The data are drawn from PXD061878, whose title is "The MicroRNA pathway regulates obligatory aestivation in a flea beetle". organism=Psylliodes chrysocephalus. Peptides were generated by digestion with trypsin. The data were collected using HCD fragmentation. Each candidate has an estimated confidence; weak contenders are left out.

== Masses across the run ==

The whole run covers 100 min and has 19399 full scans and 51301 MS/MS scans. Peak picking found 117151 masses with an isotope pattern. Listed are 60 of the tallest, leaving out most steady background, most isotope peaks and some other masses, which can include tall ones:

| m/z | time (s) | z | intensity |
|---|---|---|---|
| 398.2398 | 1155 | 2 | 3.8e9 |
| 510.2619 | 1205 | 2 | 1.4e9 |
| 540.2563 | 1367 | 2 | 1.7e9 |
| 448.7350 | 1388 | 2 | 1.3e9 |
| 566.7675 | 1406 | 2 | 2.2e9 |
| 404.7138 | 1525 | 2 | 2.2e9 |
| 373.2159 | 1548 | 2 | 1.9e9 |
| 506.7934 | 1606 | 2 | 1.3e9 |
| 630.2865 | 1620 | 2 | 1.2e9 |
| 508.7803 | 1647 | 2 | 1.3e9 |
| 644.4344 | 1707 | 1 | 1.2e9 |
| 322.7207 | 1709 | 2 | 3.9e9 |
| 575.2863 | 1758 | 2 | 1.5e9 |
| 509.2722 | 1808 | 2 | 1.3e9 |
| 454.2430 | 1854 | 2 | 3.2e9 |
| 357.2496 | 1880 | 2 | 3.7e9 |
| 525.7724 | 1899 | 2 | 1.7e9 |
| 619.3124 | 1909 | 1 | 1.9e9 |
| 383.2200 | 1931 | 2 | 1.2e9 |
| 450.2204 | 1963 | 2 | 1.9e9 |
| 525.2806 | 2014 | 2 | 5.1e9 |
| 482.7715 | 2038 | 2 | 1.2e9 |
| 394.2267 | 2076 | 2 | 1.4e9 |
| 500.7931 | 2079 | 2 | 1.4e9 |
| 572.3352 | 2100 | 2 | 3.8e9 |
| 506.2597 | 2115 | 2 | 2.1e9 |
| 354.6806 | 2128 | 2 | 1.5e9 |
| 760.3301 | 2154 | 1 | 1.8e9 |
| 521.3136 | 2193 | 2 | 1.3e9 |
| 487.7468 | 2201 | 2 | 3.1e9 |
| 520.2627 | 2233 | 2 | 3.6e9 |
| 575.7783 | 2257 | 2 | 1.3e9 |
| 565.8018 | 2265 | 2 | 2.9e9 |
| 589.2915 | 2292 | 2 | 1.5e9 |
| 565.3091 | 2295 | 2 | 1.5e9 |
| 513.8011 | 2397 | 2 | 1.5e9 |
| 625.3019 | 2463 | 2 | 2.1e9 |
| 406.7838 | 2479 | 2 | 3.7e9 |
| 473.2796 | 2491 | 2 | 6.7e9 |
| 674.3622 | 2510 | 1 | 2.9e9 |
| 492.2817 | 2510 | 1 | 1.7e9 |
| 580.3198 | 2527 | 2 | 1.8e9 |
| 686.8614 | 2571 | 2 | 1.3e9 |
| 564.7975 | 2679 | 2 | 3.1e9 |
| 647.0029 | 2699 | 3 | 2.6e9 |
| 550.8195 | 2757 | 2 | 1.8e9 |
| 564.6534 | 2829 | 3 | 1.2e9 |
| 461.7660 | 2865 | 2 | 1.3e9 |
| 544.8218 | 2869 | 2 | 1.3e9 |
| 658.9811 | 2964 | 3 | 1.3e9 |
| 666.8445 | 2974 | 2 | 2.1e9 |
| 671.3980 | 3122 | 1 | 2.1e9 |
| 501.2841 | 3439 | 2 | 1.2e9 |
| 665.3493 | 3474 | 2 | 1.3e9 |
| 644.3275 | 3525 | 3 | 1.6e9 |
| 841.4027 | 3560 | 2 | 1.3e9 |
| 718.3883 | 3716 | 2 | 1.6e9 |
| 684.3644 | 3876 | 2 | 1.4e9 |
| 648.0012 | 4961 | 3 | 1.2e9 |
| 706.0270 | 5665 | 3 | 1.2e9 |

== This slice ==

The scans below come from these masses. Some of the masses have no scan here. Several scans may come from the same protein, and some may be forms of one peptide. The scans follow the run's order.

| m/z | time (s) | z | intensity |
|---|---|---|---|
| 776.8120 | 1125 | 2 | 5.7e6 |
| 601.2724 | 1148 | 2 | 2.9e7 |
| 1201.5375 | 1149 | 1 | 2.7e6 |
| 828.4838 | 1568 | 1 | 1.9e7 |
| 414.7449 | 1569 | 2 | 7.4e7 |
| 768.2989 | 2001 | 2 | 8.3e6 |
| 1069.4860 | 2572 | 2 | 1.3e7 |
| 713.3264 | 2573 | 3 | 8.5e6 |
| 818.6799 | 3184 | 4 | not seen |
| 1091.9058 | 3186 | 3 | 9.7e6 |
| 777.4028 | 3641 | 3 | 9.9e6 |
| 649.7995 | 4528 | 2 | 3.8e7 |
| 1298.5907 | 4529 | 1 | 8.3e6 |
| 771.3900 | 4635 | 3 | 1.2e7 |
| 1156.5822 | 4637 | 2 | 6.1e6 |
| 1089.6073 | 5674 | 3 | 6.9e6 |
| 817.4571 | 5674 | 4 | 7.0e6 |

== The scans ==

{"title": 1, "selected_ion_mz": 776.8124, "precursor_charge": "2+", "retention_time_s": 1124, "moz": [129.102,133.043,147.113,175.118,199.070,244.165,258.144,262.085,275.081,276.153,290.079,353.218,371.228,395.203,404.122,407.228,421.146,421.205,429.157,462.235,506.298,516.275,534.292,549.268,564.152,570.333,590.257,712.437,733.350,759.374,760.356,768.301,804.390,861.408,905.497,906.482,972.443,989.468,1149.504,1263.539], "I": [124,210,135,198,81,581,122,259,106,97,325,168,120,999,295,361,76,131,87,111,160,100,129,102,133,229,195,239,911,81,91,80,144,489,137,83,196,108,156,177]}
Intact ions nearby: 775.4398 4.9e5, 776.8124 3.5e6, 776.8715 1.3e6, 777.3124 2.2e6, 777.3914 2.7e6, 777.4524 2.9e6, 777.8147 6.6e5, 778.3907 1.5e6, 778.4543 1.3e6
Proposed peptides: {"C(+57.02)ENC(+57.02)QGAPSSWEK": "almost certain"}
Ions assigned: [(733.350, "y6"), (861.408, "y8"), (290.079, "b2"), (404.122, "b3"), (262.085, "a2"), (133.043, "a1"), (972.443, "y9-NH3"), (1263.539, "y11"), (1149.504, "y10"), (804.390, "y7"), (147.113, "y1"), (564.152, "b4"), (129.102, "y1-H2O"), (258.144, "y2-H2O"), (462.235, "y3"), (989.468, "y9"), (275.081, "int NC(+57.02)"), (549.268, "y4"), (276.153, "y2"), (768.301, "precursor-NH3 2+")]

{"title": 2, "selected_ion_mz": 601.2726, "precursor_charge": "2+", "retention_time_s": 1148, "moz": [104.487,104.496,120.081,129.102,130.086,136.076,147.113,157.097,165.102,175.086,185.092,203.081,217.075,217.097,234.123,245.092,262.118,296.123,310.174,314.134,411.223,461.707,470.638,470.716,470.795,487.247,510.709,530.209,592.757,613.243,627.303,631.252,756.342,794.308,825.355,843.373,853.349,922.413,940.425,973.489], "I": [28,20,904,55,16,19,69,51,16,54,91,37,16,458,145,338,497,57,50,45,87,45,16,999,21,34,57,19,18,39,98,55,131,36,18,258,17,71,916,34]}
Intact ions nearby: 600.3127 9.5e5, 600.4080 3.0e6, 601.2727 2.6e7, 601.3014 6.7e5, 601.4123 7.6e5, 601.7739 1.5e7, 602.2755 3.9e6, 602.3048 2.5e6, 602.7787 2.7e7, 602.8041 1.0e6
Proposed peptides: {"FNPSESETYK": "almost certain"}
Ions assigned: [(470.716, "y8 2+"), (940.425, "y8"), (120.081, "imm F"), (262.118, "b2"), (245.092, "b2-NH3"), (843.373, "y7"), (234.123, "a2"), (756.342, "y6"), (627.303, "y5"), (185.092, "int PS"), (411.223, "y3"), (922.413, "y8-H2O"), (147.113, "y1"), (296.123, "int PSE-H2O"), (129.102, "y1-H2O"), (631.252, "int PSESET"), (157.097, "int PS-CO"), (310.174, "y2"), (314.134, "int PSE"), (461.707, "y8-H2O 2+"), (136.076, "imm Y"), (530.209, "int PSESE"), (592.757, "precursor-NH3 2+"), (825.355, "y7-H2O"), (130.086, "y1-NH3")]

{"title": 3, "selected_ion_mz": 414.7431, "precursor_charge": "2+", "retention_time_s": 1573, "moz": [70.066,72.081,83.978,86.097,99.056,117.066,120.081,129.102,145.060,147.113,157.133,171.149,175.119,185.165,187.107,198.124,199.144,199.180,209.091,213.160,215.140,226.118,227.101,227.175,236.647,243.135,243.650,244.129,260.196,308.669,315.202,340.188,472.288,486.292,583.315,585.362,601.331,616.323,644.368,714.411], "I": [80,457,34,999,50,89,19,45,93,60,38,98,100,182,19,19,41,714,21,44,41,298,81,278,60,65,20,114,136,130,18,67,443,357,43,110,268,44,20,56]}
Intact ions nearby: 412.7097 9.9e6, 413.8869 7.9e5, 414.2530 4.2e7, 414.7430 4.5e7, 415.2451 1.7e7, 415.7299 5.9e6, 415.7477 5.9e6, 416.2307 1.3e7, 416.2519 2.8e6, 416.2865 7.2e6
Proposed peptides: {"KDVPELK": "highly likely"}
Ions assigned: [(86.097, "imm L/I"), (72.081, "imm V"), (486.292, "y4"), (226.118, "b2-H2O"), (260.196, "y2"), (244.129, "b2"), (585.362, "y5"), (227.101, "b2-NH3"), (70.066, "imm P"), (340.188, "int PEL"), (243.135, "int EL"), (147.113, "y1"), (129.102, "y1-H2O"), (215.140, "int EL-CO"), (243.650, "y4 2+"), (315.202, "a3")]

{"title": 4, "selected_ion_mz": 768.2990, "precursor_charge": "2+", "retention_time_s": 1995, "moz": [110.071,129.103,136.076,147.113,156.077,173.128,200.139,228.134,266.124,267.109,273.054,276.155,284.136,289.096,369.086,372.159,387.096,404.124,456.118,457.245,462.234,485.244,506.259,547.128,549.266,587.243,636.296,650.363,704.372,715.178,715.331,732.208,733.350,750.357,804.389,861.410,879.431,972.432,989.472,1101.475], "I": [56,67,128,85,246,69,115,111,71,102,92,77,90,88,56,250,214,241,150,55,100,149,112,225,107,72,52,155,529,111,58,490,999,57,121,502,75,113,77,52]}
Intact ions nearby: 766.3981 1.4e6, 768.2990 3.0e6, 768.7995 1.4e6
Against scan 1, the neutral mass is about 17.03 Da lighter. Recurring here: scan 1's y1, y2, y3, y4, y6, y7, y8 and y9. Shifted by that mass: that scan's b2 to 273.054, b3 to 387.096, b4 to 547.128.
Proposed peptides: {"C(+39.99)ENC(+57.02)QGAPSSWEK": "more likely than not"}
Ions assigned: [(733.350, "y6"), (861.410, "y8"), (732.208, "b6"), (404.124, "int ENC(+57.02)"), (547.128, "b4"), (387.096, "b3"), (804.389, "y7"), (972.432, "y9-NH3"), (715.178, "b6-NH3"), (549.266, "y4"), (462.234, "y3"), (273.054, "b2"), (289.096, "int C(+57.02)Q"), (147.113, "y1"), (276.155, "y2"), (989.472, "y9"), (587.243, "int PSSWE"), (129.103, "y1-H2O"), (369.086, "b3-H2O"), (636.296, "y5")]

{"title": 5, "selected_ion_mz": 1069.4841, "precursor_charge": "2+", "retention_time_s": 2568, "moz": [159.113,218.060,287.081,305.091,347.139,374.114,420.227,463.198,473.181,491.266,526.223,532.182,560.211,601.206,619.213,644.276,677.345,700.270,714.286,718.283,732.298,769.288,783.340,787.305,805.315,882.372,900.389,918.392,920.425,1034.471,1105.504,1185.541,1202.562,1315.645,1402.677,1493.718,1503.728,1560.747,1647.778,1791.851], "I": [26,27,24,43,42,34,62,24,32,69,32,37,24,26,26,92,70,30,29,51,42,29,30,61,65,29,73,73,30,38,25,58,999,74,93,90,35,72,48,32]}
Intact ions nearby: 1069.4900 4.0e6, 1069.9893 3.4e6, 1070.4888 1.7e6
Proposed peptides: {"SVC(+57.02)GSSGTSIPANNEWAC(+57.02)LK": "almost certain"}
Ions assigned: [(1202.562, "y10"), (1402.677, "y12"), (1315.645, "y11"), (918.392, "b10-H2O"), (1560.747, "y14"), (677.345, "y5"), (491.266, "y4"), (805.315, "b9-H2O"), (420.227, "y3"), (1185.541, "y10-NH3"), (718.283, "b8-H2O"), (1647.778, "y15"), (305.091, "int C(+57.02)GS"), (347.139, "b3"), (1034.471, "y8"), (1503.728, "y13"), (473.181, "b5-H2O"), (526.223, "int PANNE"), (920.425, "y7"), (218.060, "int C(+57.02)G"), (159.113, "a2"), (1105.504, "y9"), (560.211, "b6-H2O"), (287.081, "int C(+57.02)GS-H2O")]

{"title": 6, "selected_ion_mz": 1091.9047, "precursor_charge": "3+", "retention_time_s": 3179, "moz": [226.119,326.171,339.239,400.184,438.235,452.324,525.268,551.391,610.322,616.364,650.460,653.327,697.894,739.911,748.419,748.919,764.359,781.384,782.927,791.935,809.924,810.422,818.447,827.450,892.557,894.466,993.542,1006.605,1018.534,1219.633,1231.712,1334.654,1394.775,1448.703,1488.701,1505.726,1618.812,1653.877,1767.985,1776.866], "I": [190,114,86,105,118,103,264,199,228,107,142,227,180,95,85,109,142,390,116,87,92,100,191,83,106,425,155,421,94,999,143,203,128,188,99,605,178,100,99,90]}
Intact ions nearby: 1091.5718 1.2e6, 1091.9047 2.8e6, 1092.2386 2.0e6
Proposed peptides: {"KPILVVNQNPQYTSALGNDPEVIQQSGSFK with an M+2 precursor": "almost certain"}
Ions assigned: [(1219.633, "y11"), (1505.726, "y14"), (894.466, "y8"), (1006.605, "b9"), (781.384, "y7"), (525.268, "y5"), (610.322, "y11 2+"), (653.327, "y6"), (1334.654, "y12"), (551.391, "b5"), (818.447, "b15-H2O 2+"), (226.119, "int PQ"), (1448.703, "y13"), (697.894, "b12 2+"), (1618.812, "y15"), (993.542, "y9"), (1231.712, "b11"), (764.359, "y7-NH3"), (650.460, "b6"), (1394.775, "b12"), (438.235, "y4"), (782.927, "b14-H2O 2+"), (326.171, "int PEV"), (748.919, "b13 2+ isotope"), (616.364, "b11 2+"), (892.557, "b8"), (400.184, "int LGND"), (452.324, "b4"), (1653.877, "b15"), (1488.701, "y14-NH3"), (739.911, "b13-NH3 2+"), (1018.534, "b19-NH3 2+"), (1776.866, "y17"), (791.935, "b14 2+"), (339.239, "b3"), (748.419, "b13 2+"), (827.450, "b15 2+")]

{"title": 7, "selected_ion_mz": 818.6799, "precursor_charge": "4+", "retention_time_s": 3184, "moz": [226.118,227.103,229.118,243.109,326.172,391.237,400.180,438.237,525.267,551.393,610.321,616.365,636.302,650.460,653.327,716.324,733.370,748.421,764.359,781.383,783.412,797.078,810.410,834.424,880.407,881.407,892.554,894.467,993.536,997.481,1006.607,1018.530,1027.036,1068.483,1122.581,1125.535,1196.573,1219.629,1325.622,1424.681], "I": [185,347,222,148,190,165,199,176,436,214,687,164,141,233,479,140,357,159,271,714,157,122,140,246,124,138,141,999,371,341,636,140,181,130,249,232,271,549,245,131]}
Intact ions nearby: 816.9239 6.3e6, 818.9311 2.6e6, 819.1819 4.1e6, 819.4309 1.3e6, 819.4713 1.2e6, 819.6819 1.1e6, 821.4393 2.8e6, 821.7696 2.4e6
Proposed peptides: {"KPILVVNQNPQYTSALGNDPEVIQQSGSFK": "highly likely"}
Ions assigned: [(894.467, "y8"), (781.383, "y7"), (610.321, "y11 2+"), (1006.607, "b9"), (1219.629, "y11"), (653.327, "y6"), (525.267, "y5"), (993.536, "y9"), (227.103, "int PE"), (764.359, "y7-NH3"), (1122.581, "y10"), (650.460, "b6"), (229.118, "int EV"), (551.393, "b5"), (400.180, "int LGND"), (326.172, "int PEV"), (226.118, "int PQ"), (1027.036, "b19 2+"), (438.237, "y4"), (616.365, "b11 2+"), (748.421, "b13 2+"), (783.412, "b14-NH3 2+"), (243.109, "int NQ"), (636.302, "y6-NH3"), (892.554, "b8"), (1018.530, "b19-NH3 2+")]

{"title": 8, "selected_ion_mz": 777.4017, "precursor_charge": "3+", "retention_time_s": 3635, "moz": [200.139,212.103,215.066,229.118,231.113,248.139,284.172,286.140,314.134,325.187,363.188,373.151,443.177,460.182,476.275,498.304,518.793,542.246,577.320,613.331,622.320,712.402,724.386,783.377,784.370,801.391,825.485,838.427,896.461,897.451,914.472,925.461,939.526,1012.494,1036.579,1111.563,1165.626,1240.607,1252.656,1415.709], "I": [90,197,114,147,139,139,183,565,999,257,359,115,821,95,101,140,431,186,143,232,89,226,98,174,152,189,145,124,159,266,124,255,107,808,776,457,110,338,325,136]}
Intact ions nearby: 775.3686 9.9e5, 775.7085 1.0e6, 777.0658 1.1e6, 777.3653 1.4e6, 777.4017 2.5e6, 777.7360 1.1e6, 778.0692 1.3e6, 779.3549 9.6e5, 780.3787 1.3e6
Proposed peptides: {"QFNSPLNLYSEPNLVDTIHK with an M+1 precursor": "almost certain"}
Ions assigned: [(314.134, "int SEP"), (1036.579, "y9"), (518.793, "y9 2+"), (1252.656, "y11"), (897.451, "b8-NH3"), (325.187, "int PLN"), (613.331, "y5"), (712.402, "y6"), (212.103, "int PN"), (801.391, "b7"), (284.172, "y2"), (783.377, "b7-H2O"), (896.461, "b8-H2O"), (784.370, "b7-NH3"), (825.485, "y7"), (498.304, "y4"), (248.139, "a2"), (1415.709, "y12"), (914.472, "b8"), (373.151, "b3-NH3"), (1165.626, "y10"), (939.526, "y8"), (460.182, "b4-NH3")]

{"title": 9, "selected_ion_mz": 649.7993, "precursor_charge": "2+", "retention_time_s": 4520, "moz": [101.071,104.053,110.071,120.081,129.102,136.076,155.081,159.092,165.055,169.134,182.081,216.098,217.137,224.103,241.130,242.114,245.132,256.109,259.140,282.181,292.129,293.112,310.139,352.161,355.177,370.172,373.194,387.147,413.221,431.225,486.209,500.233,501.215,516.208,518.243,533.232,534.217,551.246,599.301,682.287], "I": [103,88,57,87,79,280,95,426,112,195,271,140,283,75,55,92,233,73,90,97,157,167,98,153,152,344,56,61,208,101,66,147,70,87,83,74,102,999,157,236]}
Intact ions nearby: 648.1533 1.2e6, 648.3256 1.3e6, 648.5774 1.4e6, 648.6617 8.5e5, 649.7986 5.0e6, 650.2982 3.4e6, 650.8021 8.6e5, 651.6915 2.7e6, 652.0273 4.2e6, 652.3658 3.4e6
Proposed peptides: {"LMWSVMPGSQY": "almost certain"}
Ions assigned: [(551.246, "y5"), (159.092, "imm W"), (370.172, "int PGSQ"), (217.137, "a2"), (136.076, "imm Y"), (182.081, "y1"), (682.287, "y6"), (245.132, "b2"), (293.112, "y2-NH3"), (292.129, "y2-H2O"), (599.301, "b5-H2O"), (500.233, "b4-H2O"), (216.098, "int SQ"), (101.071, "imm Q"), (534.217, "y5-NH3"), (310.139, "y2"), (155.081, "int PG"), (242.114, "int PGS"), (104.053, "imm M"), (518.243, "b4"), (224.103, "int PGS-H2O"), (533.232, "y5-H2O")]

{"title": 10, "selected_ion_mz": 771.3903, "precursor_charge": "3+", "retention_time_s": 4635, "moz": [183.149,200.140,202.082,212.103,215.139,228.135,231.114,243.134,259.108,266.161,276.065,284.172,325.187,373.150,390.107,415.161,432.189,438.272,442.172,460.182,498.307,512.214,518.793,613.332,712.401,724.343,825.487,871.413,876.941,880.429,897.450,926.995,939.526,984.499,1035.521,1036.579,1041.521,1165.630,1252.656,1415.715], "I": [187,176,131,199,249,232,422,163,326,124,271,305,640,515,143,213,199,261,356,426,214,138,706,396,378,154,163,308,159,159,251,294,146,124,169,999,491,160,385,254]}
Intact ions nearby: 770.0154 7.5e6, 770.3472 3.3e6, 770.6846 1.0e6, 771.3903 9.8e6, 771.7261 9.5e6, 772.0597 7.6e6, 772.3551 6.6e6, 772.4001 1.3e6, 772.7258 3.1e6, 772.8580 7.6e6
Proposed peptides: {"(-17.03)-QFNSPLNLYSEPNLVDTIHK": "almost certain"}
Ions assigned: [(1036.579, "y9"), (518.793, "y9 2+"), (325.187, "int PLN"), (373.150, "b3"), (460.182, "b4"), (231.114, "a2"), (613.332, "y5"), (1252.656, "y11"), (712.401, "y6"), (442.172, "b4-H2O"), (259.108, "b2"), (284.172, "y2"), (926.995, "y16 2+"), (438.272, "int PLNL"), (1415.715, "y12"), (897.450, "b8"), (215.139, "int TI"), (228.135, "int LN"), (498.307, "y4"), (432.189, "a4"), (212.103, "int PN"), (200.140, "int LN-CO"), (825.487, "y7"), (1165.630, "y10"), (880.429, "b8-NH3"), (939.526, "y8"), (202.082, "int NS"), (266.161, "y2-H2O")]

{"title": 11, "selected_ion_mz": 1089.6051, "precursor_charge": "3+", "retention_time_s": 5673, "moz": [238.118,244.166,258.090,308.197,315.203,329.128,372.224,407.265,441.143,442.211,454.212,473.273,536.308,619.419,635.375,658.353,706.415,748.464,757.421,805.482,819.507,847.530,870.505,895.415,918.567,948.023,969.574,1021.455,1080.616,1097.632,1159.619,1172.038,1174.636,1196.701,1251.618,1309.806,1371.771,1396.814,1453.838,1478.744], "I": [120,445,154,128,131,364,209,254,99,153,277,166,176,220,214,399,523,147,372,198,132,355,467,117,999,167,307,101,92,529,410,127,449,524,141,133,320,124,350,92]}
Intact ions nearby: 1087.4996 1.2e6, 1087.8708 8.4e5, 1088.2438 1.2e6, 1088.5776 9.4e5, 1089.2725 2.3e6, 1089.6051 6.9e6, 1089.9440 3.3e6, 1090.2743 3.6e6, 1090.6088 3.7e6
Proposed peptides: {"VLPPLVEVAPPGMAPC(+57.02)ALGSLVQVLVNATGAPK with an M+1 precursor": "almost certain"}
Ions assigned: [(918.567, "b9"), (1097.632, "y11"), (1196.701, "y12"), (870.505, "y9"), (1174.636, "y24 2+"), (244.166, "y2"), (658.353, "y7"), (757.421, "y8"), (329.128, "int APC(+57.02)"), (847.530, "b8"), (1453.838, "y15"), (1371.771, "b14"), (969.574, "y10"), (454.212, "int PPGMA"), (407.265, "b4"), (619.419, "b6"), (635.375, "int PPLVEV"), (372.224, "y4"), (536.308, "int PPLVE"), (948.023, "y19 2+"), (473.273, "y5"), (258.090, "int PC(+57.02)"), (442.211, "int PC(+57.02)AL"), (748.464, "b7"), (315.203, "y3"), (308.197, "int LPP"), (1396.814, "y14"), (1080.616, "y11-NH3")]

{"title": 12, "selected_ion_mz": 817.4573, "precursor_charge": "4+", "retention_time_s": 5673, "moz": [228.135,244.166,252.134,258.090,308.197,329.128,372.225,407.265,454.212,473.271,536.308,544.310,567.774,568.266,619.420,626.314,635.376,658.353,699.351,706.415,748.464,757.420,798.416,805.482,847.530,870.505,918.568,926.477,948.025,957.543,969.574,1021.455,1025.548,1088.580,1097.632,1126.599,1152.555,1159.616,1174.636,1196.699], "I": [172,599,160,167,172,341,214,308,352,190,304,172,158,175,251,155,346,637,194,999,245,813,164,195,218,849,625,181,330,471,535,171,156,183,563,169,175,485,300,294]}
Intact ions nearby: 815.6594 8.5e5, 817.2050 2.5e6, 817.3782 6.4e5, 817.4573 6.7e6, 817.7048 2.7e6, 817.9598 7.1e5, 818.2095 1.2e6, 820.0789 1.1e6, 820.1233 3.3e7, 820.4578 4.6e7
Proposed peptides: {"VLPPLVEVAPPGMAPC(+57.02)ALGSLVQVLVNATGAPK with an M+1 precursor": "almost certain"}
Ions assigned: [(870.505, "y9"), (757.420, "y8"), (658.353, "y7"), (918.568, "b9"), (244.166, "y2"), (1097.632, "y11"), (969.574, "y10"), (454.212, "int PPGMA"), (635.376, "int PPLVEV"), (329.128, "int APC(+57.02)"), (948.025, "y19 2+"), (407.265, "b4"), (536.308, "int PPLVE"), (1174.636, "y24 2+"), (1196.699, "y12"), (619.420, "b6"), (748.464, "b7"), (847.530, "b8"), (372.225, "y4"), (473.271, "y5"), (228.135, "y5-H2O 2+"), (308.197, "int LPP"), (544.310, "y6"), (258.090, "int PC(+57.02)"), (252.134, "int PPG")]

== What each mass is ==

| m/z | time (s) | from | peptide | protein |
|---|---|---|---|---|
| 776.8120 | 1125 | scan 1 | C(+57.02)ENC(+57.02)QGAPSSWEK | Uncharacterized protein (A0A9P0CQP2) |
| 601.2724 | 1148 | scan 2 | FNPSESETYK | PDZ domain-containing protein (A0A9P0GFR4) |
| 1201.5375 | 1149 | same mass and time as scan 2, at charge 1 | FNPSESETYK | PDZ domain-containing protein (A0A9P0GFR4) |
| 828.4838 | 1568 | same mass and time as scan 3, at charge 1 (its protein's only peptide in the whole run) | KDVPELK | Nuclear pore complex protein Nup85 (A0A9P0D753) (rests on one peptide) |
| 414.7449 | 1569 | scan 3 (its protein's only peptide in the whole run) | KDVPELK | Nuclear pore complex protein Nup85 (A0A9P0D753) (rests on one peptide) |
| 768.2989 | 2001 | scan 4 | C(+39.99)ENC(+57.02)QGAPSSWEK (uncertain) | Uncharacterized protein (A0A9P0CQP2), if the peptide is right |
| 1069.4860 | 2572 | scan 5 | SVC(+57.02)GSSGTSIPANNEWAC(+57.02)LK | Uncharacterized protein (A0A9P0CQP2) |
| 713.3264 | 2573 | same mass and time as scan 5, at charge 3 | SVC(+57.02)GSSGTSIPANNEWAC(+57.02)LK | Uncharacterized protein (A0A9P0CQP2) |
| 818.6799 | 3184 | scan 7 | KPILVVNQNPQYTSALGNDPEVIQQSGSFK | PDZ domain-containing protein (A0A9P0GFR4) |
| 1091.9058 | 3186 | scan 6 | KPILVVNQNPQYTSALGNDPEVIQQSGSFK with an M+2 precursor | PDZ domain-containing protein (A0A9P0GFR4) |
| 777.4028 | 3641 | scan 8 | QFNSPLNLYSEPNLVDTIHK with an M+1 precursor | PDZ domain-containing protein (A0A9P0GFR4) |
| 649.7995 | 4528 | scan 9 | LMWSVMPGSQY | PDZ domain-containing protein (A0A9P0GFR4) |
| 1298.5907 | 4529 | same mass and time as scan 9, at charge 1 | LMWSVMPGSQY | PDZ domain-containing protein (A0A9P0GFR4) |
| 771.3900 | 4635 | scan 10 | (-17.03)-QFNSPLNLYSEPNLVDTIHK | PDZ domain-containing protein (A0A9P0GFR4) |
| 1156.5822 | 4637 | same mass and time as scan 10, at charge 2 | (-17.03)-QFNSPLNLYSEPNLVDTIHK | PDZ domain-containing protein (A0A9P0GFR4) |
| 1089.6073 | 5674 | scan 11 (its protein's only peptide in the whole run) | VLPPLVEVAPPGMAPC(+57.02)ALGSLVQVLVNATGAPK with an M+1 precursor | Calponin-homology (CH) domain-containing protein (A0A9P0GB89) (rests on one peptide) |
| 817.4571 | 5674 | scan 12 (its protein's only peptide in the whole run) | VLPPLVEVAPPGMAPC(+57.02)ALGSLVQVLVNATGAPK with an M+1 precursor | Calponin-homology (CH) domain-containing protein (A0A9P0GB89) (rests on one peptide) |

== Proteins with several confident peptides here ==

- Scans 1 and 5: 2 peptides of Uncharacterized protein (PSYICH_LOCUS6540, A0A9P0CQP2). These scans cover residues 18-50 of its 551 residues. Scan 4 may belong here too.
- Scans 2, 6, 7, 8, 9 and 10: 4 peptides of PDZ domain-containing protein (PSYICH_LOCUS9258, A0A9P0GFR4). These scans cover residues 239-258, 272-281, 314-343 and 345-355 of its 355 residues.